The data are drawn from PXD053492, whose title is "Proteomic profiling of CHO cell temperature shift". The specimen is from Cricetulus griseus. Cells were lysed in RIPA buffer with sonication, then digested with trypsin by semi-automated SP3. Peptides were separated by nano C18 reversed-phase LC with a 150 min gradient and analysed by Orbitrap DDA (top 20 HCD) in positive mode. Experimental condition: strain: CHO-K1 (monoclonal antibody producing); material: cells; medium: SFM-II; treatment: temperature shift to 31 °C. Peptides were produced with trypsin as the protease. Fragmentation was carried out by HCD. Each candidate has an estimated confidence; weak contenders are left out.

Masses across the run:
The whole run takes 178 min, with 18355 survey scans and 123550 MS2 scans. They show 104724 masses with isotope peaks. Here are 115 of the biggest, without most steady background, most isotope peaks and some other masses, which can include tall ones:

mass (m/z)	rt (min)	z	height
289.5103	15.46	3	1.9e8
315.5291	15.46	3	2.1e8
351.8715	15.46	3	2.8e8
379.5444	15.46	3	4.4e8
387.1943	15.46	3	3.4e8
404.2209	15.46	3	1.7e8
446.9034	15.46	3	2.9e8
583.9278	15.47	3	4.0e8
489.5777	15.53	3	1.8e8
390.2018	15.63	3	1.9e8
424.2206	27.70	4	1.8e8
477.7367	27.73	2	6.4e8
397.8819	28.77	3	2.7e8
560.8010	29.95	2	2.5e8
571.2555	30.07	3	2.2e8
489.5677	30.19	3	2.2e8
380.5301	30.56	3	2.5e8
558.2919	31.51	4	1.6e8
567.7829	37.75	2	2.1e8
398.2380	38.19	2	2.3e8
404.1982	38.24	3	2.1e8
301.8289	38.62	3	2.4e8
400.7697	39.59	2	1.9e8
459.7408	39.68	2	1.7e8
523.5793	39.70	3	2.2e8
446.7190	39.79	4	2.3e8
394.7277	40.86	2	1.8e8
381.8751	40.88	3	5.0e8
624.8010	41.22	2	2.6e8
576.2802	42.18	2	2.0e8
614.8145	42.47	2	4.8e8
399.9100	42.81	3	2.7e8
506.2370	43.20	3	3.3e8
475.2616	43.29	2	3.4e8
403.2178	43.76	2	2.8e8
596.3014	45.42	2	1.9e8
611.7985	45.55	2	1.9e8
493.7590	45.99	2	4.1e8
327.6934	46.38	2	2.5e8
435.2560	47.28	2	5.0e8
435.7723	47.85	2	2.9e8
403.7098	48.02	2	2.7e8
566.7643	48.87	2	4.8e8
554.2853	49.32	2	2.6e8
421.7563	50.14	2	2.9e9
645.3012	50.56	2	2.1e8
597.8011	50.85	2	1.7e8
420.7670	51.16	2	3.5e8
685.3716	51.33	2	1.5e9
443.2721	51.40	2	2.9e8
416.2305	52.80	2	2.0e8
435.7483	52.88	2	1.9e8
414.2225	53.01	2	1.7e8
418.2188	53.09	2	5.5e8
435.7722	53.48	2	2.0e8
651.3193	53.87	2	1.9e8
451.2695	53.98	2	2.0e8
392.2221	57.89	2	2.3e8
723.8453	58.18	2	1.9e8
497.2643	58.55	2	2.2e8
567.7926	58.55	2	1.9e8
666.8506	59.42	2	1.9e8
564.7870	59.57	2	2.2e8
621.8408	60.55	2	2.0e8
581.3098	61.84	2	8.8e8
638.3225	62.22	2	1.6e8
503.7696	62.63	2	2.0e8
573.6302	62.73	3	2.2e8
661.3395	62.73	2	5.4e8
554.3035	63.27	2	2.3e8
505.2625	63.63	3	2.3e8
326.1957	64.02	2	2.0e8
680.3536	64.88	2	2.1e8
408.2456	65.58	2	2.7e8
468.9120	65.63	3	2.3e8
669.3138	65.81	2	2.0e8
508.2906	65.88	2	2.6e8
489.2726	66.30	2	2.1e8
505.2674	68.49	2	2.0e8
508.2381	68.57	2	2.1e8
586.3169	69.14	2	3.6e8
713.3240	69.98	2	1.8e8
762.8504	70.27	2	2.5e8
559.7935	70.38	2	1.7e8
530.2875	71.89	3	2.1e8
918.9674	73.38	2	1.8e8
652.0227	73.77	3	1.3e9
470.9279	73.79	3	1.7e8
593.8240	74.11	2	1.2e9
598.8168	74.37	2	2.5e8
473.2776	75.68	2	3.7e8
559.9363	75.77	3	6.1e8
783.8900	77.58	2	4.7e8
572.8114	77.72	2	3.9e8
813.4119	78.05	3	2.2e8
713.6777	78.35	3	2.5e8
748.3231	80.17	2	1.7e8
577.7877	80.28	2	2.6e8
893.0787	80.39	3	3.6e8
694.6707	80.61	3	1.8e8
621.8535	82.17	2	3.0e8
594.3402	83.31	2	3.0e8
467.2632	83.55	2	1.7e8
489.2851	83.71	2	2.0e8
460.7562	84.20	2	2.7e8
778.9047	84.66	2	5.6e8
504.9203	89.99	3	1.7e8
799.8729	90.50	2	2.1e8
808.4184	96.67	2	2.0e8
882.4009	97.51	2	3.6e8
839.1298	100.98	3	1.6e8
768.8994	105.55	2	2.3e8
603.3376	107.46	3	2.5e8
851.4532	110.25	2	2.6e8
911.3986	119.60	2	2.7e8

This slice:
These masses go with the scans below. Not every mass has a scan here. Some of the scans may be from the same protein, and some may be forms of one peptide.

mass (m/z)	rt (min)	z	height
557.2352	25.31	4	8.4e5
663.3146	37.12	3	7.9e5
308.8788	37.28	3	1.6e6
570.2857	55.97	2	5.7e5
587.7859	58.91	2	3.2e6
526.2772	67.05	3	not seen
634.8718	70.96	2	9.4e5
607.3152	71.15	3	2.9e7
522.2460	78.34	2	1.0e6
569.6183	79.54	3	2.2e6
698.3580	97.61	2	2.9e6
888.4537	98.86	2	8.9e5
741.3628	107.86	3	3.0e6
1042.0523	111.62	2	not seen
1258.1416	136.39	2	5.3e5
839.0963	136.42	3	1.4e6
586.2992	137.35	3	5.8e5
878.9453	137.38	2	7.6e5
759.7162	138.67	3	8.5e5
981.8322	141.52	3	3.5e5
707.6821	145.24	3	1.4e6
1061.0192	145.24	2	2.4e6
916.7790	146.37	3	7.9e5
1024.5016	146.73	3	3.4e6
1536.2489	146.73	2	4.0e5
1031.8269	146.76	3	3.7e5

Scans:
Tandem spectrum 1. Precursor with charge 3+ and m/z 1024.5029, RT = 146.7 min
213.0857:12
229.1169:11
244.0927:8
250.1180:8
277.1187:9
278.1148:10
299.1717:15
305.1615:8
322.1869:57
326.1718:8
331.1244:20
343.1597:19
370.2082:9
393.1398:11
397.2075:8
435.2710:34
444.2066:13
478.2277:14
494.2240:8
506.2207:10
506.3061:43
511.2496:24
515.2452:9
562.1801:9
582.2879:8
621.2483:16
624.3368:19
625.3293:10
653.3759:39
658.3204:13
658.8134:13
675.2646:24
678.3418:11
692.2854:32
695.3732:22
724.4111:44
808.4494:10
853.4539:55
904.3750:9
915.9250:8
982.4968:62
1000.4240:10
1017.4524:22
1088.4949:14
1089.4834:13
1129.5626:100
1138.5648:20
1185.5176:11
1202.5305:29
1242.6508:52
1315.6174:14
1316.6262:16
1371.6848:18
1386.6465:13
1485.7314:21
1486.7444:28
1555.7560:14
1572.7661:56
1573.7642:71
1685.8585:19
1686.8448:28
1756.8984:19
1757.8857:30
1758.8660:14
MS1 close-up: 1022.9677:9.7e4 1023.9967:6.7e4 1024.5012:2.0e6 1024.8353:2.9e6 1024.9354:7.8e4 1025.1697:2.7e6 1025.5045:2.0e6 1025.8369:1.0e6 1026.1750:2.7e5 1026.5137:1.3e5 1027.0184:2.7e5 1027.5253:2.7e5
Rank 1: LDNYDAPDIANIAISNELFEEAFAIFR
Confidence: 99%
Other candidates: none in contention
From: Clathrin heavy chain (Cltc, A0A9J7GCS2)
What each peak is: [(1129.5626, "y(9)"), (1573.7642, "y(13) isotope"), (982.4968, "y(8)"), (322.1869, "y(2)"), (1572.7661, "y(13)"), (853.4539, "y(7)"), (1242.6508, "y(10)"), (724.4111, "y(6)"), (506.3061, "y(4)"), (653.3759, "y(5)"), (435.2710, "y(3)"), (692.2854, "b(6)"), (1202.5305, "b(11)"), (1486.7444, "y(12) isotope"), (511.2496, "PDIAN internal"), (675.2646, "b(6)-NH3"), (1017.4524, "b(9)"), (1485.7314, "y(12)"), (331.1244, "SNE internal"), (1685.8585, "y(14)"), (343.1597, "b(3)"), (624.3368, "PDIANI internal"), (1756.8984, "y(15)"), (1371.6848, "y(11)"), (1316.6262, "b(12) isotope"), (621.2483, "b(5)"), (299.1717, "IAN internal"), (1555.7560, "y(13)-NH3"), (478.2277, "a(4)"), (1315.6174, "b(12)"), (1088.4949, "b(10)"), (444.2066, "ISNE internal"), (1386.6465, "b(13)"), (213.0857, "PD internal"), (393.1398, "DNY internal"), (1185.5176, "b(11)-NH3"), (229.1169, "b(2)"), (278.1148, "NY internal"), (1000.4240, "b(9)-NH3"), (506.2207, "b(4)"), (904.3750, "b(8)"), (370.2082, "ANIA internal"), (277.1187, "FE internal"), (397.2075, "APDI internal"), (244.0927, "NE internal"), (250.1180, "NY-CO internal"), (305.1615, "y(2)-NH3"), (326.1718, "PDI internal")]

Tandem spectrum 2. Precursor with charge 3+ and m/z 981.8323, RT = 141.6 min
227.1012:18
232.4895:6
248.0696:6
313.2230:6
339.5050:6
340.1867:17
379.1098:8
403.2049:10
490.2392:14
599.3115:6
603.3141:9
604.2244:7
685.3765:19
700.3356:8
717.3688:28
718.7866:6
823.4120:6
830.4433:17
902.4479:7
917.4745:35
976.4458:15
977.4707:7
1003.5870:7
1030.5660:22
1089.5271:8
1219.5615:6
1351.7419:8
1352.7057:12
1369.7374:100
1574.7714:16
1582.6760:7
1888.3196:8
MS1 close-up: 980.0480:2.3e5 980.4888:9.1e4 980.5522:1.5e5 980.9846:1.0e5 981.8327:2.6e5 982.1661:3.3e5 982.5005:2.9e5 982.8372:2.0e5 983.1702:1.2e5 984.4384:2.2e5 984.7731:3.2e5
Rank 1: SC(cam)MAATLQIIEENIPELLSLNLSNNR
Confidence: 90%
Other candidates: none in contention
From: Nuclear RNA export factor 1 (H671_3g9643, G3II27)
What each peak is: [(1369.7374, "y(12)"), (917.4745, "y(8)"), (717.3688, "y(6)"), (1030.5660, "y(9)"), (685.3765, "y(12) 2+"), (227.1012, "PE internal"), (340.1867, "IPE internal"), (830.4433, "y(7)"), (1574.7714, "b(14)"), (976.4458, "b(9)"), (490.2392, "y(4)"), (1352.7057, "y(12)-NH3"), (403.2049, "y(3)"), (603.3141, "y(5)"), (379.1098, "b(3)"), (1351.7419, "y(12)-H2O"), (700.3356, "y(6)-NH3"), (1089.5271, "b(10)"), (604.2244, "b(6)-H2O"), (248.0696, "b(2)")]

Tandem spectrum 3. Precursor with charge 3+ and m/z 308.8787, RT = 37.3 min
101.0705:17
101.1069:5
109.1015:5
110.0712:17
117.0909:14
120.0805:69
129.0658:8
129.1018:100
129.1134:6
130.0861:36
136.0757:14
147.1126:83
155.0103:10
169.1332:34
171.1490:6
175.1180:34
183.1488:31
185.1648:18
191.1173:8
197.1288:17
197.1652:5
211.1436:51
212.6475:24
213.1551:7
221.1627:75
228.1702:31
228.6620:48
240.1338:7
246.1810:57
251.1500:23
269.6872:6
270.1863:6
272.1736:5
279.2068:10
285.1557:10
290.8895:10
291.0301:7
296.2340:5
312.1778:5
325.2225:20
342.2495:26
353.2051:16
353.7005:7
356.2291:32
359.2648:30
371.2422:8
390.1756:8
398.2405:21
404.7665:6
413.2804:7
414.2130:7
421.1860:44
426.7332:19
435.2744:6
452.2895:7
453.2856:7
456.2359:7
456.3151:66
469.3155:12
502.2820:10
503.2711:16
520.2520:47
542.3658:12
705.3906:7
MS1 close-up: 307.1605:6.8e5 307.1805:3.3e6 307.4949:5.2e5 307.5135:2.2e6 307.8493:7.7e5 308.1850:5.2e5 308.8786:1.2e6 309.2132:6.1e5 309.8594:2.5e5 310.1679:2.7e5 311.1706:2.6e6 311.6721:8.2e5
Rank 1: VKQLPLVK
Confidence: 99%
Other candidates: none in contention
From: Clathrin heavy chain (Cltc, A0A9J7GCS2)
What each peak is: [(129.1018, "y(1)-H2O"), (147.1126, "y(1)"), (456.3151, "y(4)"), (246.1810, "y(2)"), (211.1436, "b(2)-NH3"), (228.6620, "y(4) 2+"), (130.0861, "y(1)-NH3"), (356.2291, "b(3)"), (228.1702, "b(2)"), (359.2648, "y(3)"), (101.0705, "Imm-Q"), (469.3155, "b(4)"), (452.2895, "b(4)-NH3"), (413.2804, "y(7) 2+"), (404.7665, "y(7)-NH3 2+"), (101.1069, "Imm-K")]

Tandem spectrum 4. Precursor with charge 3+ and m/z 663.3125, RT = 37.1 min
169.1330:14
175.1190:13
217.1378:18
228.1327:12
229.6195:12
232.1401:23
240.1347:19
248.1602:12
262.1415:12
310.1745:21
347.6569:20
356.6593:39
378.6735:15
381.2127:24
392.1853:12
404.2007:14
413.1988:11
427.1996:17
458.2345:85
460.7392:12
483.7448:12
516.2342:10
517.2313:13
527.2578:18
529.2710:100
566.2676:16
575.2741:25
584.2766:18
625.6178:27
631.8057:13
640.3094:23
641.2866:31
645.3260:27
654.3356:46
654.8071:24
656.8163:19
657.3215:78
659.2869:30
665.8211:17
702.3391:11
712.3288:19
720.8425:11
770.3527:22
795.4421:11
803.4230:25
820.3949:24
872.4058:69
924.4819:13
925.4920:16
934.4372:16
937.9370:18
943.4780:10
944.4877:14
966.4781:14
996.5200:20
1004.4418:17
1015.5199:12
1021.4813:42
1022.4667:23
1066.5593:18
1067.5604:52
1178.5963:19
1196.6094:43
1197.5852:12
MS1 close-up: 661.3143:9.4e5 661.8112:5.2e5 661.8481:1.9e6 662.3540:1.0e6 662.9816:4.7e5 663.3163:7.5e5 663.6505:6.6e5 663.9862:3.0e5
Rank 1: EGPHHTPPISNYQAPEGR selected as M+1
Confidence: 90%
Other candidates: none in contention
From: Large ribosomal subunit protein mL40 (Mrpl40, G3HEN4)
What each peak is: [(529.2710, "y(5)"), (458.2345, "y(4)"), (657.3215, "y(6)"), (1021.4813, "y(9)"), (641.2866, "b(6)-H2O"), (659.2869, "b(6)"), (575.2741, "b(11)-H2O 2+"), (820.3949, "y(7)"), (232.1401, "y(2)"), (640.3094, "y(6)-NH3"), (584.2766, "b(11) 2+"), (527.2578, "b(10) 2+"), (1004.4418, "y(9)-NH3"), (427.1996, "b(8) 2+"), (934.4372, "y(8)"), (378.6735, "b(7) 2+"), (966.4781, "b(9)"), (175.1190, "y(1)"), (229.6195, "y(4) 2+"), (483.7448, "b(9) 2+"), (720.8425, "b(13)-H2O 2+")]

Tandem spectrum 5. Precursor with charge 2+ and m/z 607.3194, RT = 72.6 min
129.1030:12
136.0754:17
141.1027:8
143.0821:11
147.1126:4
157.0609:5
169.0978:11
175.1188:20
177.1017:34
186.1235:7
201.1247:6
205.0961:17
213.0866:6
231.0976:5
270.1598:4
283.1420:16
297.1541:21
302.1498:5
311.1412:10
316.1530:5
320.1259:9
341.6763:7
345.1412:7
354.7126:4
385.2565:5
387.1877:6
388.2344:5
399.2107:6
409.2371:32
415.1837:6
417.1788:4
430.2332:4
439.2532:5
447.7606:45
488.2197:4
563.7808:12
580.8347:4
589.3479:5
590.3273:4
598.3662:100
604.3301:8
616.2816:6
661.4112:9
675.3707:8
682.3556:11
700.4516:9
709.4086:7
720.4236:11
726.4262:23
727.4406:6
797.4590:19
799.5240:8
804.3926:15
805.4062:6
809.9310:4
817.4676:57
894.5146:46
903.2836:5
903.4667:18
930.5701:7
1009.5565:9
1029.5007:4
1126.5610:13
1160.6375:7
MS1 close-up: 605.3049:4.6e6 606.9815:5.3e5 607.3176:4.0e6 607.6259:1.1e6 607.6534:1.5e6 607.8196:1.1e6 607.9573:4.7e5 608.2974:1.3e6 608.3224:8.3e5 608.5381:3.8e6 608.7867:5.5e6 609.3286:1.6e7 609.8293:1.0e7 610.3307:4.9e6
Rank 1: GFDPAQPLNVR
Confidence: 99%
Other candidates: none in contention
From: Nuclear pore complex protein Nup160 (Nup160, A0A8C2MZK6)
What each peak is: [(598.3662, "y(5)"), (894.5146, "y(8)"), (447.7606, "y(8) 2+"), (177.1017, "a(2)"), (726.4262, "y(6)"), (297.1541, "PAQ internal"), (175.1188, "y(1)"), (797.4590, "y(7)"), (205.0961, "b(2)"), (169.0978, "PA internal"), (320.1259, "b(3)"), (1009.5565, "y(9)"), (141.1027, "PA-CO internal"), (709.4086, "y(6)-NH3"), (213.0866, "DP internal"), (616.2816, "b(6)"), (439.2532, "y(8)-NH3 2+"), (388.2344, "y(3)"), (488.2197, "b(5)"), (417.1788, "b(4)")]
Probable second peptide in the scan: AASDIAMTELPPTHPIR (3+), giving b(2) 143.0821, b(4) 345.1412, y(3) 385.2565, y(7) 817.4676, y(10) 1160.6375

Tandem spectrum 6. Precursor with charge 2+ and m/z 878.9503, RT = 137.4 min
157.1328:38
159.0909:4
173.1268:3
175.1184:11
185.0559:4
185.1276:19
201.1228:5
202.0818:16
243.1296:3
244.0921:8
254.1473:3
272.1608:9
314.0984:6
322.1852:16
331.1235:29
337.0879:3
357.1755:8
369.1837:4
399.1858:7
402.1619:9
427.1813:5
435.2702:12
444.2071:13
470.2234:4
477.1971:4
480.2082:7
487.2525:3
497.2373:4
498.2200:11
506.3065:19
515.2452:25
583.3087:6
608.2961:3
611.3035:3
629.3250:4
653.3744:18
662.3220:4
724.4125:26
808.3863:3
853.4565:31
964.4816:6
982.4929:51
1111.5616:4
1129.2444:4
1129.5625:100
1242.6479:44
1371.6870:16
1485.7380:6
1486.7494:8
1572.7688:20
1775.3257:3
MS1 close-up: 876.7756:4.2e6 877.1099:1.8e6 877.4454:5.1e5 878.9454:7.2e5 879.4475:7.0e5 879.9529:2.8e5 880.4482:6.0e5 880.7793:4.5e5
Compared with scan 1, the neutral mass is about 1314.60 Da lighter. Recurring here: scan 1's y(6), y(7), y(8), y(9), y(10), y(11), y(12) and y(13).
Rank 1: AISNELFEEAFAIFR
Confidence: 99%
Other candidates: none in contention
From: Clathrin heavy chain (Cltc, A0A9J7GCS2)
What each peak is: [(1129.5625, "y(9)"), (982.4929, "y(8)"), (1242.6479, "y(10)"), (157.1328, "a(2)"), (853.4565, "y(7)"), (331.1235, "SNE internal"), (724.4125, "y(6)"), (515.2452, "b(5)"), (1572.7688, "y(13)"), (185.1276, "b(2)"), (506.3065, "y(4)"), (653.3744, "y(5)"), (322.1852, "y(2)"), (1371.6870, "y(11)"), (202.0818, "SN internal"), (444.2071, "ISNE internal"), (435.2702, "y(3)"), (498.2200, "b(5)-NH3"), (175.1184, "y(1)"), (272.1608, "b(3)"), (244.0921, "NE internal"), (357.1755, "NEL internal"), (1486.7494, "y(12) isotope"), (1485.7380, "y(12)"), (964.4816, "y(8)-H2O"), (201.1228, "IS internal"), (477.1971, "FEEA internal"), (497.2373, "b(5)-H2O"), (1111.5616, "y(9)-H2O"), (611.3035, "b(6)-NH3"), (173.1268, "IS-CO internal"), (487.2525, "a(5)"), (254.1473, "b(3)-H2O")]

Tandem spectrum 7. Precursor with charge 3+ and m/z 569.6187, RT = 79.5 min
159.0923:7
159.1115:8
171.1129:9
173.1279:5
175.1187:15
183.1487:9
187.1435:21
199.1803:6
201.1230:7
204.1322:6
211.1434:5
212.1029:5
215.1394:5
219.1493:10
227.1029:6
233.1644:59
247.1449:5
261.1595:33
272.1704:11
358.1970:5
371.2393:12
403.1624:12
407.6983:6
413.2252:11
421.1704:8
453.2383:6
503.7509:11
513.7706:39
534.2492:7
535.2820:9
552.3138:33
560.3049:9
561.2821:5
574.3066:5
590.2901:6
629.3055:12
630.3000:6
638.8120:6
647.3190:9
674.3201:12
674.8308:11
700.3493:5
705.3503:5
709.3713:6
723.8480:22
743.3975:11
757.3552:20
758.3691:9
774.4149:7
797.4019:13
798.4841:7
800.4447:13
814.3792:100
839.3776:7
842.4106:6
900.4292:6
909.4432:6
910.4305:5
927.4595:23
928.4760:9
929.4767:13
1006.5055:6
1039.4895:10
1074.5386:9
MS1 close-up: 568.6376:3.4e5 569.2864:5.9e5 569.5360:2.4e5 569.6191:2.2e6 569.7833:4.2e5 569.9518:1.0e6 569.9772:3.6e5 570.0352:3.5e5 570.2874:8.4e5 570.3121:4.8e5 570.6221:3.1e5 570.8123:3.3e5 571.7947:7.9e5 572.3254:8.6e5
Rank 1: IFVN(deam)GTFIGGATDTHR
Confidence: 95%
Other candidates: none in contention
From: Glutaredoxin-2, mitochondrial (Glrx2, A0A8C2QQ11)
What each peak is: [(814.3792, "y(8)"), (233.1644, "a(2)"), (261.1595, "b(2)"), (927.4595, "y(9)"), (723.8480, "y(14) 2+"), (757.3552, "y(7)"), (175.1187, "y(1)"), (797.4019, "y(15) 2+"), (629.3055, "y(5)"), (674.3201, "y(13) 2+"), (413.2252, "y(3)"), (219.1493, "FV-CO internal"), (1074.5386, "y(10)"), (171.1129, "IG internal"), (758.3691, "b(15)-NH3 2+"), (421.1704, "N(deam)GTF internal"), (909.4432, "y(9)-H2O"), (407.6983, "y(8) 2+"), (700.3493, "y(6)"), (247.1449, "FV internal"), (910.4305, "y(9)-NH3")]

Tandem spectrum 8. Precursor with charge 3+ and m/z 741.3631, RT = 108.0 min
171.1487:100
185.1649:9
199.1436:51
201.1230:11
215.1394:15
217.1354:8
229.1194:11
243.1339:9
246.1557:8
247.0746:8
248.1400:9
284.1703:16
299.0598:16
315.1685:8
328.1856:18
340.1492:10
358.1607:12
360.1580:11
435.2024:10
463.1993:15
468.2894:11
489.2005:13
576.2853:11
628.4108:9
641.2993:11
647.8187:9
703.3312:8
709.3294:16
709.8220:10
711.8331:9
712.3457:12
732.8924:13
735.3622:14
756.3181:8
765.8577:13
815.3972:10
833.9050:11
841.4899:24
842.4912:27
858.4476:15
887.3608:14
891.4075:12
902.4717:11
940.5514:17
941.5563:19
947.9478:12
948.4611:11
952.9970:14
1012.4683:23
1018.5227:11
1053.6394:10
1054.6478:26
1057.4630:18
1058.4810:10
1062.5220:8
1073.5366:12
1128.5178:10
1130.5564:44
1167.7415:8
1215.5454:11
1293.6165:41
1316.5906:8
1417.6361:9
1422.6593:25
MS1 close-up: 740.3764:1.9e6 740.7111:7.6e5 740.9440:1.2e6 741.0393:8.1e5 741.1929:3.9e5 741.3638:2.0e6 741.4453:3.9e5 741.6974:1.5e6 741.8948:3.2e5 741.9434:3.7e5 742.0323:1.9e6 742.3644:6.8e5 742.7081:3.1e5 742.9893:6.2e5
Rank 1: VVELDMLEYGSQFQDALHK
Confidence: 99%
Other candidates: none in contention
From: Glutaredoxin-2, mitochondrial (Glrx2, A0A8C2QQ11)
What each peak is: [(171.1487, "a(2)"), (199.1436, "b(2)"), (1130.5564, "y(10)"), (1293.6165, "y(11)"), (1422.6593, "y(12)"), (1012.4683, "y(17) 2+"), (328.1856, "b(3)"), (284.1703, "y(2)"), (215.1394, "EL-CO internal"), (858.4476, "y(7)"), (735.3622, "p-H2O 3+"), (489.2005, "ELDM internal"), (1073.5366, "y(9)"), (891.4075, "y(15) 2+"), (947.9478, "y(16) 2+"), (358.1607, "ELD internal"), (360.1580, "LDM internal"), (833.9050, "y(14) 2+"), (229.1194, "VE internal"), (201.1230, "VE-CO internal"), (468.2894, "y(4)"), (340.1492, "ELD-H2O internal"), (711.8331, "y(12) 2+"), (243.1339, "EL internal"), (247.0746, "DM internal")]
Probable second peptide in the scan: QFGFIVLTTSAGIMDHEEAR (3+), giving y(2) 246.1557, y(5) 641.2993, y(7) 887.3608, y(9) 1057.4630, y(11) 1215.5454, y(12) 1316.5906, y(13) 1417.6361

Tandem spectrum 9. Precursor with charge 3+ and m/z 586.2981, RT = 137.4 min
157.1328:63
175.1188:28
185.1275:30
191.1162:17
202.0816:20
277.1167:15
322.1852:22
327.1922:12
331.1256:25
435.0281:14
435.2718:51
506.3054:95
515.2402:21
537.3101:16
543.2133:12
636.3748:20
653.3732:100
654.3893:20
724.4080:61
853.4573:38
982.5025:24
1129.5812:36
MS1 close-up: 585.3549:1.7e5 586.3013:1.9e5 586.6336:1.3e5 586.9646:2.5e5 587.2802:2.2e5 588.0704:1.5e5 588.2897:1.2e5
The same neutral mass as scan 6, at another charge and at about the same time. Recurring here: that scan's y(2), y(3), y(4), y(5), y(6), y(7), y(8) and y(9).
Rank 1: AISNELFEEAFAIFR
Confidence: 99%
Other candidates: none in contention
From: Clathrin heavy chain (Cltc, A0A9J7GCS2)
What each peak is: [(653.3732, "y(5)"), (506.3054, "y(4)"), (157.1328, "a(2)"), (724.4080, "y(6)"), (435.2718, "y(3)"), (853.4573, "y(7)"), (1129.5812, "y(9)"), (185.1275, "b(2)"), (175.1188, "y(1)"), (331.1256, "SNE internal"), (982.5025, "y(8)"), (322.1852, "y(2)"), (515.2402, "b(5)"), (202.0816, "SN internal"), (277.1167, "FE internal"), (327.1922, "y(5) 2+")]

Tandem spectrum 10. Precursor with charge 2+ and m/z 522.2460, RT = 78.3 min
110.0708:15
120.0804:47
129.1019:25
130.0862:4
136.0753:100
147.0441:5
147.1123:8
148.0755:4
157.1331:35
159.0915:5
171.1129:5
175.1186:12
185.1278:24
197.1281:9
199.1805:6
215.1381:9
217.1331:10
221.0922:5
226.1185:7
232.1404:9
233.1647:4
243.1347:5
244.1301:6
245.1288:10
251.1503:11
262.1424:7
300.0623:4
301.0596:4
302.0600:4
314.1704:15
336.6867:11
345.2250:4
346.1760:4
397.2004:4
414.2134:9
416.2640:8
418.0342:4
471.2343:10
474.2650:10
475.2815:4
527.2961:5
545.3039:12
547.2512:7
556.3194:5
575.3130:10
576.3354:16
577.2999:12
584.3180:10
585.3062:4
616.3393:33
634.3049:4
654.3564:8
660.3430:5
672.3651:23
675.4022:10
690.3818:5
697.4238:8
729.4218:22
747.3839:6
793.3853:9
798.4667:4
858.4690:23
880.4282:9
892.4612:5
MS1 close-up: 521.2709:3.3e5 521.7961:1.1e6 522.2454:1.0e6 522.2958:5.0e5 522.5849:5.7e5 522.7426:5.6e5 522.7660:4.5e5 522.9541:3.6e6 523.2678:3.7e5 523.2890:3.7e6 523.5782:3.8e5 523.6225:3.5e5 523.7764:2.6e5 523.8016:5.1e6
Rank 1: YGYIHLYD
Confidence: 90%
Other candidates: none in contention
From: Clathrin heavy chain (Cltc, A0A9J7GCS2)
What each peak is: [(136.0753, "Imm-Y"), (110.0708, "Imm-H"), (471.2343, "GYIH internal"), (880.4282, "y(7)"), (414.2134, "YIH internal"), (547.2512, "y(4)"), (747.3839, "b(6)"), (221.0922, "b(2)"), (660.3430, "y(5)"), (634.3049, "b(5)")]

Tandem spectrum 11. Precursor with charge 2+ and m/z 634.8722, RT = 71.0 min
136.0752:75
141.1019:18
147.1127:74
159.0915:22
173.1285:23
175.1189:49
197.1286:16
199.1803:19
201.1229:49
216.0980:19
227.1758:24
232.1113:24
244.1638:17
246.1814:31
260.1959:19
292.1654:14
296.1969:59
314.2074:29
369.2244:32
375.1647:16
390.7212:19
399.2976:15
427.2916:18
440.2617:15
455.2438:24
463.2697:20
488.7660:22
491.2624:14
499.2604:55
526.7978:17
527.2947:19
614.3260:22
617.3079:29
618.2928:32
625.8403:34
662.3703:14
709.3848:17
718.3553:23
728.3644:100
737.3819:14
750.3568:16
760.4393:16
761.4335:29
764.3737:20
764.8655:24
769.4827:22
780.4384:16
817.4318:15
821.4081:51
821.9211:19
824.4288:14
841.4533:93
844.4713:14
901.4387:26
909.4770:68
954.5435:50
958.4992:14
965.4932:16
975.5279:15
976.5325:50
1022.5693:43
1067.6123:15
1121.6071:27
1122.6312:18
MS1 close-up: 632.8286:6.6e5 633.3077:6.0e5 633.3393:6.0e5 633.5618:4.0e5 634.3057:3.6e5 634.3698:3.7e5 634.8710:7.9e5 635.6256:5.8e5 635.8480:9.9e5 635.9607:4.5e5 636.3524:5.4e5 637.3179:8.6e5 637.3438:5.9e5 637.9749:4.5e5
Rank 1: ISIIINSSAPPR selected as M+1
Confidence: 99%
Other candidates: none in contention
From: Nuclear RNA export factor 1 (H671_3g9643, G3II27)
What each peak is: [(728.3644, "y(7)"), (841.4533, "y(8)"), (296.1969, "b(3)-H2O"), (954.5435, "y(9)"), (175.1189, "y(1)"), (201.1229, "b(2)"), (369.2244, "y(3)"), (314.2074, "b(3)"), (173.1285, "a(2)"), (614.3260, "y(6)"), (527.2947, "y(5)"), (427.2916, "b(4)"), (440.2617, "y(4)"), (1067.6123, "y(10)"), (399.2976, "a(4)"), (824.4288, "y(8)-NH3")]

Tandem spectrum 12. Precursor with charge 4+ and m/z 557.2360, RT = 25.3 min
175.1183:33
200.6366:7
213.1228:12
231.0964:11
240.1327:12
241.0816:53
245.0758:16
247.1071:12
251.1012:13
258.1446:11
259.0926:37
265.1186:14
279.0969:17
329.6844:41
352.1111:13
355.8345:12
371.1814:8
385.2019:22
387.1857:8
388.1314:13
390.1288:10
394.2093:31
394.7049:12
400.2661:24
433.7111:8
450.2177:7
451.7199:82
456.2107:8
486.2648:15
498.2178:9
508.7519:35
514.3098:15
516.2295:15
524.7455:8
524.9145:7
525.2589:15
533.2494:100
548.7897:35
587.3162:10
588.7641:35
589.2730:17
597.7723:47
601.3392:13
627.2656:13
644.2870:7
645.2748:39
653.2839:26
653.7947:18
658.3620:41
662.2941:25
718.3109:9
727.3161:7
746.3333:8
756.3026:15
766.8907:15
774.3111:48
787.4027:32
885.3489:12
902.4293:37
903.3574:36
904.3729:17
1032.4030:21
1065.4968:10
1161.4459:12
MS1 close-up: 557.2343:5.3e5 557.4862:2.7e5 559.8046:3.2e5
Rank 1: KEEEEEEEEYDEGSNPKR
Confidence: 99%
Other candidates: none in contention
From: Malectin (Mlec, A0A3L7HMJ9)
What each peak is: [(533.2494, "y(9) 2+"), (451.7199, "y(8) 2+"), (241.0816, "EE-H2O internal"), (774.3111, "b(6)"), (597.7723, "y(10) 2+"), (658.3620, "y(6)"), (329.6844, "y(6) 2+"), (645.2748, "b(5)"), (259.0926, "EE internal"), (902.4293, "y(8)"), (903.3574, "b(7)"), (588.7641, "y(10)-H2O 2+"), (175.1183, "y(1)"), (787.4027, "y(7)"), (394.2093, "y(7) 2+"), (653.2839, "y(11)-H2O 2+"), (662.2941, "y(11) 2+"), (400.2661, "y(3)"), (385.2019, "y(7)-H2O 2+"), (1032.4030, "b(8)"), (279.0969, "YD internal"), (245.0758, "DE internal"), (756.3026, "b(6)-H2O"), (516.2295, "b(4)"), (514.3098, "y(4)"), (388.1314, "EEE internal"), (251.1012, "YD-CO internal"), (627.2656, "b(5)-H2O"), (601.3392, "y(5)"), (885.3489, "b(7)-H2O"), (355.8345, "y(9) 3+"), (240.1327, "b(2)-H2O"), (1161.4459, "b(9)"), (231.0964, "EE-CO internal"), (258.1446, "b(2)"), (1065.4968, "y(9)"), (718.3109, "y(12)-NH3 2+"), (498.2178, "b(4)-H2O"), (387.1857, "b(3)"), (524.7455, "y(9)-NH3 2+"), (200.6366, "y(3) 2+")]

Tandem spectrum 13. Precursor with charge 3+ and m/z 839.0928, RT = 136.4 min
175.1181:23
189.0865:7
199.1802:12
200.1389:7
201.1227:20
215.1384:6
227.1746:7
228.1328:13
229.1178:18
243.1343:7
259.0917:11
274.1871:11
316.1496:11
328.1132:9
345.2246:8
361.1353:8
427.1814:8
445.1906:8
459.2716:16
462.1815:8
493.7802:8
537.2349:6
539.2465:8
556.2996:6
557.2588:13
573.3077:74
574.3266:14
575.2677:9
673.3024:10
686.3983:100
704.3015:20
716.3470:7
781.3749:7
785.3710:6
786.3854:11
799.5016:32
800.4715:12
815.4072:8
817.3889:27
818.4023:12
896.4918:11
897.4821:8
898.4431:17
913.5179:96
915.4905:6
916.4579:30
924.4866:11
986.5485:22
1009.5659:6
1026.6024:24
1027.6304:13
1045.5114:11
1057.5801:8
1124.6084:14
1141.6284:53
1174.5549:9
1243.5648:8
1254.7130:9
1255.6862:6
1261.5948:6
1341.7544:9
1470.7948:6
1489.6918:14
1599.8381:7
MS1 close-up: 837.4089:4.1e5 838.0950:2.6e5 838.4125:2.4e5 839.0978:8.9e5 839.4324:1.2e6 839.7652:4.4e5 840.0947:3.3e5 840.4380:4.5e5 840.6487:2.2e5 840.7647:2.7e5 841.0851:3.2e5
Rank 1: TSGDTLELVEESLDINLLNNAVR
Confidence: 90%
Other candidates: none in contention
From: Nuclear pore complex protein Nup160 (Nup160, A0A8C2MZK6)
What each peak is: [(686.3983, "y(6)"), (913.5179, "y(8)"), (573.3077, "y(5)"), (1141.6284, "y(10)"), (916.4579, "b(9)"), (817.3889, "b(8)"), (1026.6024, "y(9)"), (175.1181, "y(1)"), (201.1227, "SL internal"), (704.3015, "b(7)"), (229.1178, "VE internal"), (898.4431, "b(9)-H2O"), (459.2716, "y(4)"), (1124.6084, "y(10)-NH3"), (1489.6918, "b(14)"), (228.1328, "IN internal"), (557.2588, "b(6)-H2O"), (199.1802, "LL-CO internal"), (1045.5114, "b(10)"), (316.1496, "SLD internal"), (896.4918, "y(8)-NH3"), (274.1871, "y(2)"), (259.0917, "EE internal"), (1254.7130, "y(11)"), (1341.7544, "y(12)"), (575.2677, "b(6)"), (1174.5549, "b(11)"), (361.1353, "b(4)"), (445.1906, "VEES internal"), (345.2246, "y(3)"), (1243.5648, "b(12)-H2O"), (897.4821, "y(16)-H2O 2+"), (462.1815, "b(5)"), (1599.8381, "y(14)"), (200.1389, "IN-CO internal"), (227.1746, "LL internal"), (243.1343, "LE internal"), (189.0865, "b(2)"), (1009.5659, "y(9)-NH3"), (215.1384, "TL internal"), (1470.7948, "y(13)"), (1261.5948, "b(12)")]

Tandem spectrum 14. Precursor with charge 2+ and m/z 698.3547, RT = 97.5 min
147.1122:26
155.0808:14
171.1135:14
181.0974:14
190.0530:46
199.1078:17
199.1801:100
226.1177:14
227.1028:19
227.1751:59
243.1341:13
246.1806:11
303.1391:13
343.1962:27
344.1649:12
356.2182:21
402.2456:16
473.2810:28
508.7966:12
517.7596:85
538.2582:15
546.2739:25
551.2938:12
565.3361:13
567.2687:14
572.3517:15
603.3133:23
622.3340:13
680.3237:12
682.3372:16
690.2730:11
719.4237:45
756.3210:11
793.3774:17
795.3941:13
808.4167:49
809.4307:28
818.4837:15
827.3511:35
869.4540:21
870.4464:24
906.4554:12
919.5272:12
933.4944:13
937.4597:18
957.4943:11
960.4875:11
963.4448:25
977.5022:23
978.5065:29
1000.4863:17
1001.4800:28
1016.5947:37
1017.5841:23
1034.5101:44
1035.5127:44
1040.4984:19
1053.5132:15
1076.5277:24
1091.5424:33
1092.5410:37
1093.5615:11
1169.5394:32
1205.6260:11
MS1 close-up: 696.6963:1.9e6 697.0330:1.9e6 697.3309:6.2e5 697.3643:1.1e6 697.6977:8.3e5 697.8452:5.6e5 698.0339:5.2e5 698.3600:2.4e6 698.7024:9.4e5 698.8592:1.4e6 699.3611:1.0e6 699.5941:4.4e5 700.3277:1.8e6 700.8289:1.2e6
Rank 1: LLEMNLMHAPQV
Confidence: 65%
Other candidates: none in contention
From: Clathrin heavy chain (Cltc, A0A9J7GCS2), if the peptide is right
What each peak is: [(199.1801, "a(2)"), (227.1751, "b(2)"), (1035.5127, "b(9)-H2O"), (1169.5394, "y(10)"), (343.1962, "y(3)"), (356.2182, "b(3)"), (1040.4984, "y(9)"), (682.3372, "y(6)"), (1053.5132, "b(9)"), (567.2687, "b(10)-NH3 2+"), (551.2938, "y(5)")]

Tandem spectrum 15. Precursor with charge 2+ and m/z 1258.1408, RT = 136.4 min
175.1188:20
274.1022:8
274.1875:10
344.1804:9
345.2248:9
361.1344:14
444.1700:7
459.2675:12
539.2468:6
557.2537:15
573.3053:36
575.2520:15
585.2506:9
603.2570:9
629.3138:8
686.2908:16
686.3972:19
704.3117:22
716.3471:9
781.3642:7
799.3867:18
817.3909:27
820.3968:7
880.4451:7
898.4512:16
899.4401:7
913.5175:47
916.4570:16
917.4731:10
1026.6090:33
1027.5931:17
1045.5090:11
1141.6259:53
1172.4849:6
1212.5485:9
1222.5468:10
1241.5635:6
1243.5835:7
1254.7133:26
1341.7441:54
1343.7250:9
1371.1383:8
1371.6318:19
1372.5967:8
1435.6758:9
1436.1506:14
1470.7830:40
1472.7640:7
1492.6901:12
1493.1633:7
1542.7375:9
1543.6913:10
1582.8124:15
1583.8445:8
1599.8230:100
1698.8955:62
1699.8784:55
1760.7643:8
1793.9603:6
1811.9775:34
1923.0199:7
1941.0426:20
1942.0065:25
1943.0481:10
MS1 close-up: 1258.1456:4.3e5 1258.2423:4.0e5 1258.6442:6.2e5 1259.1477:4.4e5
The same neutral mass as scan 13, in a different charge state and at about the same time. The peaks in common include that scan's y(6), y(8), y(9), y(10), y(11), y(12), y(13) and y(14).
Rank 1: TSGDTLELVEESLDINLLNNAVR
Confidence: 99%
Other candidates: none in contention
From: Nuclear pore complex protein Nup160 (Nup160, A0A8C2MZK6)
What each peak is: [(1599.8230, "y(14)"), (1698.8955, "y(15)"), (1341.7441, "y(12)"), (1141.6259, "y(10)"), (913.5175, "y(8)"), (1470.7830, "y(13)"), (573.3053, "y(5)"), (1811.9775, "y(16)"), (1026.6090, "y(9)"), (817.3909, "b(8)"), (1254.7133, "y(11)"), (704.3117, "b(7)"), (175.1188, "y(1)"), (1941.0426, "y(17)"), (686.3972, "y(6)"), (799.3867, "b(8)-H2O"), (898.4512, "b(9)-H2O"), (686.2908, "b(7)-H2O"), (916.4570, "b(9)"), (557.2537, "b(6)-H2O"), (1582.8124, "y(14)-NH3"), (361.1344, "b(4)"), (459.2675, "y(4)"), (1045.5090, "b(10)"), (274.1875, "y(2)"), (344.1804, "TLE internal"), (345.2248, "y(3)"), (274.1022, "GDT internal"), (1243.5835, "b(12)-H2O"), (444.1700, "b(5)-H2O"), (1923.0199, "y(17)-H2O"), (1793.9603, "y(16)-H2O")]

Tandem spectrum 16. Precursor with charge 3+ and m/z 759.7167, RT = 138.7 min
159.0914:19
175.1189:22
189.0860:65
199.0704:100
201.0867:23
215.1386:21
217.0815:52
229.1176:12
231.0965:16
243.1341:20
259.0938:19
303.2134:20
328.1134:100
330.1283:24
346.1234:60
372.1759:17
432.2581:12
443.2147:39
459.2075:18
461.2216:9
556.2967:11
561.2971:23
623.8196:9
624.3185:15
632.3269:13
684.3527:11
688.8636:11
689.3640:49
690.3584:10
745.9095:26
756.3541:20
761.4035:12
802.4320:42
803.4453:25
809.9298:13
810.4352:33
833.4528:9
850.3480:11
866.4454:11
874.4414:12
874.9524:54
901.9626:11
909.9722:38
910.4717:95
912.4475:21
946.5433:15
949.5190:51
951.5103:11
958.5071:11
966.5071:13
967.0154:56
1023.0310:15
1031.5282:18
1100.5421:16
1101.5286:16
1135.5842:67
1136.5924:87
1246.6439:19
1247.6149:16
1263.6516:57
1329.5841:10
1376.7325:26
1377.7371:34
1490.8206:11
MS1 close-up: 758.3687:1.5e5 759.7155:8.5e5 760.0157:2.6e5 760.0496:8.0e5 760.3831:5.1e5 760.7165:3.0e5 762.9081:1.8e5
Rank 1: DTELAEELLQWFLQEEKR
Confidence: 99%
Other candidates: none in contention
From: Clathrin heavy chain (Cltc, A0A9J7GCS2)
What each peak is: [(199.0704, "b(2)-H2O"), (328.1134, "b(3)-H2O"), (1136.5924, "y(8) isotope"), (1135.5842, "y(8)"), (189.0860, "a(2)"), (346.1234, "b(3)"), (1263.6516, "y(9)"), (217.0815, "b(2)"), (949.5190, "y(7)"), (689.3640, "y(5)"), (802.4320, "y(6)"), (443.2147, "ELAE internal"), (909.9722, "y(14) 2+"), (1377.7371, "y(10) isotope"), (1376.7325, "y(10)"), (330.1283, "AEE internal"), (201.0867, "AE internal"), (561.2971, "y(4)"), (175.1189, "y(1)"), (215.1386, "EL-CO internal"), (303.2134, "y(2)"), (243.1341, "EL internal"), (159.0914, "Imm-W"), (259.0938, "EE internal"), (459.2075, "b(4)"), (372.1759, "EEL internal"), (231.0965, "TE internal"), (809.9298, "y(12) 2+"), (966.5071, "y(15) 2+"), (632.3269, "y(9) 2+"), (432.2581, "y(3)"), (874.4414, "y(13) 2+"), (688.8636, "y(10) 2+"), (623.8196, "y(9)-NH3 2+")]

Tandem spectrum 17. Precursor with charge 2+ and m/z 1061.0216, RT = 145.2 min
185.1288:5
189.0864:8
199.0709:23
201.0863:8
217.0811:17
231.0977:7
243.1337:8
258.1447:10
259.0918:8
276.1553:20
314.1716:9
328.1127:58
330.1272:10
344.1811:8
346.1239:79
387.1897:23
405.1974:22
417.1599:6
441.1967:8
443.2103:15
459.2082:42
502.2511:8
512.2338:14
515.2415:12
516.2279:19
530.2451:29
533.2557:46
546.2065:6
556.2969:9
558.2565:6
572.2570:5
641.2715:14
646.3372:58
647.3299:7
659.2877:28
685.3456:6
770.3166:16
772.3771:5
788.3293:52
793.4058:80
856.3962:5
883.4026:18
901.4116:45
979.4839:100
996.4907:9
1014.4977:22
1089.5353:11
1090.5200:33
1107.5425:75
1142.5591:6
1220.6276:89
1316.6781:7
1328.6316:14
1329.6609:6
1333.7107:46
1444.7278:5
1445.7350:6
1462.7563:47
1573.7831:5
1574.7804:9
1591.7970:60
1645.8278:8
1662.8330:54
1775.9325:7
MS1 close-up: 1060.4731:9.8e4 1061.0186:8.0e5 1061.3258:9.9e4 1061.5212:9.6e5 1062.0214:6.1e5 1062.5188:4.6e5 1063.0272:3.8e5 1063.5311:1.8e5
Compared with scan 16, this peptide measures about 156.10 Da lighter. Shared peaks include that scan's b(2), b(3) and b(4). Moved by the same mass: that scan's y(3) to 276.1553 (y(2) here), y(4) to 405.1974 (y(3) here), y(5) to 533.2557 (y(4) here), y(6) to 646.3372 (y(5) here), y(7) to 793.4058 (y(6) here).
Rank 1: DTELAEELLQWFLQEEK
Confidence: 99%
Other candidates: none in contention
From: Clathrin heavy chain (Cltc, A0A9J7GCS2)
What each peak is: [(979.4839, "y(7)"), (1220.6276, "y(9)"), (793.4058, "y(6)"), (346.1239, "b(3)"), (1107.5425, "y(8)"), (1591.7970, "y(12)"), (328.1127, "b(3)-H2O"), (646.3372, "y(5)"), (1662.8330, "y(13)"), (788.3293, "b(7)"), (1462.7563, "y(11)"), (1333.7107, "y(10)"), (533.2557, "y(4)"), (901.4116, "b(8)"), (459.2082, "b(4)"), (1090.5200, "y(8)-NH3"), (530.2451, "b(5)"), (659.2877, "b(6)"), (199.0709, "b(2)-H2O"), (387.1897, "y(3)-H2O"), (1014.4977, "b(9)"), (405.1974, "y(3)"), (276.1553, "y(2)"), (516.2279, "y(4)-NH3"), (883.4026, "b(8)-H2O"), (217.0811, "b(2)"), (770.3166, "b(7)-H2O"), (443.2103, "ELAE internal"), (641.2715, "b(6)-H2O"), (512.2338, "b(5)-H2O"), (1328.6316, "b(11)"), (515.2415, "y(4)-H2O"), (1089.5353, "y(8)-H2O"), (330.1272, "AEE internal"), (258.1447, "y(2)-H2O"), (996.4907, "b(9)-H2O"), (1574.7804, "y(12)-NH3"), (314.1716, "ELA internal"), (243.1337, "EL internal"), (344.1811, "TEL internal"), (441.1967, "b(4)-H2O"), (259.0918, "EE internal"), (502.2511, "a(5)"), (201.0863, "AE internal"), (189.0864, "a(2)"), (231.0977, "TE internal"), (1775.9325, "y(14)"), (1316.6781, "y(10)-NH3"), (1445.7350, "y(11)-NH3"), (1142.5591, "b(10)"), (1573.7831, "y(12)-H2O"), (185.1288, "LA internal")]

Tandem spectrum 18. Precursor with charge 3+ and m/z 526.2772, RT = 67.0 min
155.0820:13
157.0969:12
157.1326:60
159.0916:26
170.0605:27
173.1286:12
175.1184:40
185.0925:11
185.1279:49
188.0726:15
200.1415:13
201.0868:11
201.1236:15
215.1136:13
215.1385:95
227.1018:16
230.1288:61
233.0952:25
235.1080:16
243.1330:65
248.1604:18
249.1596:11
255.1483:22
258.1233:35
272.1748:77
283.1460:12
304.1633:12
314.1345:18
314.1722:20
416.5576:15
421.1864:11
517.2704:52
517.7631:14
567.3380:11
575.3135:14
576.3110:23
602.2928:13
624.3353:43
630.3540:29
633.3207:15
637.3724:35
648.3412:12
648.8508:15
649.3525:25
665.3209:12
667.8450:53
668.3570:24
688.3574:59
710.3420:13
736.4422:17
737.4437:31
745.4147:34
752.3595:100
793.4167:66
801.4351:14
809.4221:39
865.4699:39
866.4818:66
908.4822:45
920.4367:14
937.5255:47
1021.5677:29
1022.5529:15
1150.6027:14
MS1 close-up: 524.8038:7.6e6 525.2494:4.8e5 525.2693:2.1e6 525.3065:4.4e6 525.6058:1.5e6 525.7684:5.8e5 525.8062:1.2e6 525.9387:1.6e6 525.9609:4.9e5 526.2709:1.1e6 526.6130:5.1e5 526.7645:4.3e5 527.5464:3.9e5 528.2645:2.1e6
Rank 1: LESPELYEEAIKR
Confidence: 99%
Other candidates: none in contention
From: Large ribosomal subunit protein mL40 (Mrpl40, G3HEN4)
What each peak is: [(215.1385, "a(2)"), (243.1330, "b(2)"), (667.8450, "y(11) 2+"), (908.4822, "y(7)"), (624.3353, "y(10) 2+"), (175.1184, "y(1)"), (745.4147, "y(6)"), (1021.5677, "y(8)"), (314.1722, "EAI internal"), (314.1345, "ESP internal"), (416.5576, "y(10) 3+"), (1150.6027, "y(9)"), (200.1415, "y(3)-NH3 2+")]

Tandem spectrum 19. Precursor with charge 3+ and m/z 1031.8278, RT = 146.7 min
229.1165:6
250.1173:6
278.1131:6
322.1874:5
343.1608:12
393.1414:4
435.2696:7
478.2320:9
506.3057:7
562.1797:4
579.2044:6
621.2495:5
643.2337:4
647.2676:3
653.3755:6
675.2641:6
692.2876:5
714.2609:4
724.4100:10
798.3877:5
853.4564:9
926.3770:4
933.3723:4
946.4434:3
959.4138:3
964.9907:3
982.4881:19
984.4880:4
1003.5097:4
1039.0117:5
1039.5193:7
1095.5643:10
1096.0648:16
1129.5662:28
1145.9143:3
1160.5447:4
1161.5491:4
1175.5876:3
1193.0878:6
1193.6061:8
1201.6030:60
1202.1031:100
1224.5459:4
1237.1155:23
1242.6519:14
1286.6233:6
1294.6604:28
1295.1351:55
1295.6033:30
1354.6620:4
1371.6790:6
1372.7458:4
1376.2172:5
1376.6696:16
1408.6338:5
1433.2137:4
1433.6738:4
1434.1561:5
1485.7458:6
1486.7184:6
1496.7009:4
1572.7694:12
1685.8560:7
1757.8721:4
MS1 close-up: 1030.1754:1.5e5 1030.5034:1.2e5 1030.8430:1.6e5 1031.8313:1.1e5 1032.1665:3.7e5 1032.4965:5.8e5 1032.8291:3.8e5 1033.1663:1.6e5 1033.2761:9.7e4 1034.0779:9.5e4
Rank 1: no peptide assigned

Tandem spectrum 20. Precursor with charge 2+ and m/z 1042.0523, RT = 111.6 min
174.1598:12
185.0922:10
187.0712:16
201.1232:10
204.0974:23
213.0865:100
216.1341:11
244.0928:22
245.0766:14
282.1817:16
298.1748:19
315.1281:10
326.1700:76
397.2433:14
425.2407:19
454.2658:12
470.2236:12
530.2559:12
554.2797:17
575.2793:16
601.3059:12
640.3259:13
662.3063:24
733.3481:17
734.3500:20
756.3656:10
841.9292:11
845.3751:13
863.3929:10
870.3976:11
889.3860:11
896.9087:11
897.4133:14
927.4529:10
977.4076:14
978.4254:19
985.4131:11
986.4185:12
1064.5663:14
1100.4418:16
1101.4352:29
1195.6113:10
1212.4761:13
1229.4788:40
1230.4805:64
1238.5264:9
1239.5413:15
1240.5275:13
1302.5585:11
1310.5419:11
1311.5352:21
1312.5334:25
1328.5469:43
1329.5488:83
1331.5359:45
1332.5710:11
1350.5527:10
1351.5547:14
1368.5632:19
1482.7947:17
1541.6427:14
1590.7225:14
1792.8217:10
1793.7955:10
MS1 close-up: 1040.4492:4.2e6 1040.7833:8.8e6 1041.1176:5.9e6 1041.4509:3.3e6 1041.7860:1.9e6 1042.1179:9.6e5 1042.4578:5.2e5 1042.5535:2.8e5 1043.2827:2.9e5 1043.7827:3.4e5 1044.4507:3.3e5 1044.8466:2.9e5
Rank 1: ISGETIFVTAPHEATAGIIGV
Confidence: 60%
Other candidates: none in contention
From: Clathrin heavy chain (Cltc, A0A9J7GCS2), if the peptide is right
What each peak is: [(1482.7947, "y(15)"), (1064.5663, "y(11)"), (470.2236, "b(5)-H2O"), (841.9292, "b(17) 2+"), (201.1232, "b(2)")]

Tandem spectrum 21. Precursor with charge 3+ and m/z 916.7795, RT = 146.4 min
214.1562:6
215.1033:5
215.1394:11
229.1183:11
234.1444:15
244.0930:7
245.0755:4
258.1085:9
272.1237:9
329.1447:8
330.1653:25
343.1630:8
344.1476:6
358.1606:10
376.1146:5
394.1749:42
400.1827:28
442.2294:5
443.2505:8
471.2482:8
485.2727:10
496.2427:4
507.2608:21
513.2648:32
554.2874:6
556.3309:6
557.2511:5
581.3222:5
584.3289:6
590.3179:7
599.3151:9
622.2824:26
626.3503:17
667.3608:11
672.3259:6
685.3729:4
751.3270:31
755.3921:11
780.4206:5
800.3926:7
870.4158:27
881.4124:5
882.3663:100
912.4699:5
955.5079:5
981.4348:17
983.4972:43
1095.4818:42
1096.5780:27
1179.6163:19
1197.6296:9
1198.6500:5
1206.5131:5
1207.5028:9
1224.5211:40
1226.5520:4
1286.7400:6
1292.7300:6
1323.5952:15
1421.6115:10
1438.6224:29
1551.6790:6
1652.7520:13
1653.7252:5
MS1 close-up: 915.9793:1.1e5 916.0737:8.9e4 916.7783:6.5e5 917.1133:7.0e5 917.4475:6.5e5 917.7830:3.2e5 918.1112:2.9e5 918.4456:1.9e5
Rank 1: AAEQILEDLITIDVENVMEDIC(cam)SK
Confidence: 99%
Other candidates: none in contention
From: Nuclear pore complex protein Nup160 (Nup160, A0A8C2MZK6)
What each peak is: [(882.3663, "y(7)"), (983.4972, "b(9)"), (1095.4818, "y(9)"), (394.1749, "y(3)"), (1224.5211, "y(10)"), (513.2648, "b(5)"), (751.3270, "y(6)"), (1438.6224, "y(12)"), (400.1827, "b(4)"), (1096.5780, "b(10)"), (870.4158, "b(8)"), (622.2824, "y(5)"), (330.1653, "TID internal"), (507.2608, "y(4)"), (1179.6163, "b(11)-H2O"), (981.4348, "y(8)"), (626.3503, "b(6)"), (234.1444, "y(2)"), (1323.5952, "y(11)"), (1652.7520, "y(14)"), (755.3921, "b(7)"), (229.1183, "DL internal"), (215.1394, "IT internal"), (358.1606, "LED internal"), (1421.6115, "y(12)-NH3"), (485.2727, "a(5)"), (1197.6296, "b(11)"), (272.1237, "b(3)"), (258.1085, "EQ internal"), (1207.5028, "y(10)-NH3"), (329.1447, "AEQ internal"), (443.2505, "DLIT internal"), (343.1630, "VEN internal"), (244.0930, "EN internal"), (1551.6790, "y(13)"), (215.1033, "DV internal"), (1206.5131, "y(10)-H2O"), (442.2294, "AEQI internal"), (955.5079, "a(9)"), (376.1146, "MED internal"), (496.2427, "b(5)-NH3"), (245.0755, "ED internal")]

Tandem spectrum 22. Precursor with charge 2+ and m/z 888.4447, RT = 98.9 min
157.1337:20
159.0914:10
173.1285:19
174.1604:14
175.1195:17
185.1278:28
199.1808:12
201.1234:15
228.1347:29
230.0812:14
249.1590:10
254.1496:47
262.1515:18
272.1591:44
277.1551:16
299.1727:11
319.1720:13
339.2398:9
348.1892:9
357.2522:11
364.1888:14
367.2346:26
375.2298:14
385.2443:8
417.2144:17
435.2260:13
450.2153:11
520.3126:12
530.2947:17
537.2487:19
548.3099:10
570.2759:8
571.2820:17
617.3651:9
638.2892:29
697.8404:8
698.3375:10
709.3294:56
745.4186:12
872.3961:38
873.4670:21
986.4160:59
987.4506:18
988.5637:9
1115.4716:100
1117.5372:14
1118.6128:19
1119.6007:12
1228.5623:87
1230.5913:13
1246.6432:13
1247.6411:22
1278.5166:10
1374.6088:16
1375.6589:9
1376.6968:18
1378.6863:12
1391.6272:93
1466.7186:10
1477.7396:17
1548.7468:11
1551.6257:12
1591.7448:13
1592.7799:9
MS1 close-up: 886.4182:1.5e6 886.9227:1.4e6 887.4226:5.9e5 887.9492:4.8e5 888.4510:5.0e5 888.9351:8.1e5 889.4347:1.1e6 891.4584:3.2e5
Rank 1: LNATEEMLQ(deam)QELLSR
Confidence: 25%
Other candidates: none in contention
From: Liprin-beta-1 isoform X1 (Ppfibp1, A0A9J7H8G1), if the peptide is right
What each peak is: [(228.1347, "b(2)"), (1247.6411, "y(10)"), (1376.6968, "y(11)"), (262.1515, "y(2)"), (1477.7396, "y(12)"), (175.1195, "y(1)"), (375.2298, "y(3)"), (1230.5913, "y(10)-NH3"), (745.4186, "y(6)"), (1548.7468, "y(13)"), (299.1727, "b(3)"), (617.3651, "y(5)")]

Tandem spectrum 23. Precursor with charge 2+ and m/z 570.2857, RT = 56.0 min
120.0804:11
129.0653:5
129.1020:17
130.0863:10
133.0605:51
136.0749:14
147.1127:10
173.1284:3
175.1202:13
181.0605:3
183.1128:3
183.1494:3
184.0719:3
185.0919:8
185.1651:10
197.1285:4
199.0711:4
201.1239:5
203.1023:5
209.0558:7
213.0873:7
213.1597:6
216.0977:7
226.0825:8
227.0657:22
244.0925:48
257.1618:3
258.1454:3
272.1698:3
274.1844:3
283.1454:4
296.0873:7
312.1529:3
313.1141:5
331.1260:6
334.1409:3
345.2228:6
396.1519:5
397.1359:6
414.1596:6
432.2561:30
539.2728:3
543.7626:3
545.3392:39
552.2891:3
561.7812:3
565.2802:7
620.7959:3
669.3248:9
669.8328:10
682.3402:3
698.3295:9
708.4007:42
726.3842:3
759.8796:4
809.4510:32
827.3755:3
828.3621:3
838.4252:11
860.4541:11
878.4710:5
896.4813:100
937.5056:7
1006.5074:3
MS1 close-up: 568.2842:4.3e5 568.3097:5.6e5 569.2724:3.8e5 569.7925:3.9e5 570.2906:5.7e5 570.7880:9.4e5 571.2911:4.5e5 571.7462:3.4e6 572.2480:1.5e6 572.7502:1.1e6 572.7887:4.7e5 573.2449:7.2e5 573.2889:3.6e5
Rank 1: DQSTYISAVR
Confidence: 99%
Other candidates: none in contention
From: Nuclear RNA export factor 1 (H671_3g9643, G3II27)
What each peak is: [(896.4813, "y(8)"), (244.0925, "b(2)"), (708.4007, "y(6)"), (545.3392, "y(5)"), (809.4510, "y(7)"), (432.2561, "y(4)"), (227.0657, "b(2)-NH3"), (136.0749, "Imm-Y"), (175.1202, "y(1)"), (226.0825, "b(2)-H2O"), (216.0977, "a(2)"), (345.2228, "y(3)"), (331.1260, "b(3)"), (414.1596, "b(4)-H2O"), (313.1141, "b(3)-H2O"), (878.4710, "y(8)-H2O"), (201.1239, "IS internal"), (258.1454, "SAV internal"), (274.1844, "y(2)"), (173.1284, "IS-CO internal"), (183.1128, "IS-H2O internal"), (561.7812, "p-NH3 2+"), (257.1618, "y(2)-NH3")]

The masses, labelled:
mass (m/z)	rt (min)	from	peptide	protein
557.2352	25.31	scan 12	KEEEEEEEEYDEGSNPKR	Mlec
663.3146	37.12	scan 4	EGPHHTPPISNYQAPEGR selected as M+1	Mrpl40
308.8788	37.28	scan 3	VKQLPLVK	Cltc
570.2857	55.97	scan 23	DQSTYISAVR	Nuclear RNA export factor 1 (G3II27)
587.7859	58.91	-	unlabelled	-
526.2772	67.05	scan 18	LESPELYEEAIKR	Mrpl40
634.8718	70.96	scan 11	ISIIINSSAPPR selected as M+1	Nuclear RNA export factor 1 (G3II27)
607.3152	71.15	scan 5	GFDPAQPLNVR	Nup160
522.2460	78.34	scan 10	YGYIHLYD	Cltc
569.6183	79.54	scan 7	IFVN(deam)GTFIGGATDTHR	Glrx2
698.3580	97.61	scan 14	LLEMNLMHAPQV (uncertain)	Cltc, if the peptide is right
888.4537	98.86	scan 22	LNATEEMLQ(deam)QELLSR (only a guess)	Ppfibp1, if the peptide is right
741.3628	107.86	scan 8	VVELDMLEYGSQFQDALHK	Glrx2
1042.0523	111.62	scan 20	ISGETIFVTAPHEATAGIIGV (uncertain)	Cltc, if the peptide is right
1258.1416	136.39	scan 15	TSGDTLELVEESLDINLLNNAVR	Nup160
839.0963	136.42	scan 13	TSGDTLELVEESLDINLLNNAVR	Nup160
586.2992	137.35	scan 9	AISNELFEEAFAIFR	Cltc
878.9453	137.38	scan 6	AISNELFEEAFAIFR	Cltc
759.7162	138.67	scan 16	DTELAEELLQWFLQEEKR	Cltc
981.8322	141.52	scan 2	SC(cam)MAATLQIIEENIPELLSLNLSNNR	Nuclear RNA export factor 1 (G3II27)
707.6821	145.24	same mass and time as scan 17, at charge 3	DTELAEELLQWFLQEEK	Cltc
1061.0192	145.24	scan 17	DTELAEELLQWFLQEEK	Cltc
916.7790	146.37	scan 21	AAEQILEDLITIDVENVMEDIC(cam)SK	Nup160
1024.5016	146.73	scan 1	LDNYDAPDIANIAISNELFEEAFAIFR	Cltc
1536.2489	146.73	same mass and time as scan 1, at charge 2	LDNYDAPDIANIAISNELFEEAFAIFR	Cltc
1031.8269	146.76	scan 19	unlabelled	-

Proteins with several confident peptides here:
- Scans 1, 3, 6, 9, 10, 16 and 17: 6 peptides of Clathrin heavy chain (Cltc, A0A9J7GCS2). These scans cover residues 279-286, 1047-1073, 1442-1449 and 1546-1563 of its 1682 residues. Scans 14 and 20 may belong here too.
- Scans 2, 11 and 23: 3 peptides of Nuclear RNA export factor 1 (H671_3g9643, G3II27). These scans cover residues 189-200, 253-278 and 335-344 of its 621 residues.
- Scans 4 and 18: 2 peptides of Large ribosomal subunit protein mL40 (Mrpl40, G3HEN4). These scans cover residues 152-164 and 174-191 of its 206 residues.
- Scans 5, 13, 15 and 21: 3 peptides of Nuclear pore complex protein Nup160 (Nup160, A0A8C2MZK6). These scans cover residues 73-95, 604-627 and 656-666 of its 1402 residues.
- Scans 7 and 8: 2 peptides of Glutaredoxin-2, mitochondrial (Glrx2, A0A8C2QQ11). These scans cover residues 89-107 and 117-132 of its 157 residues.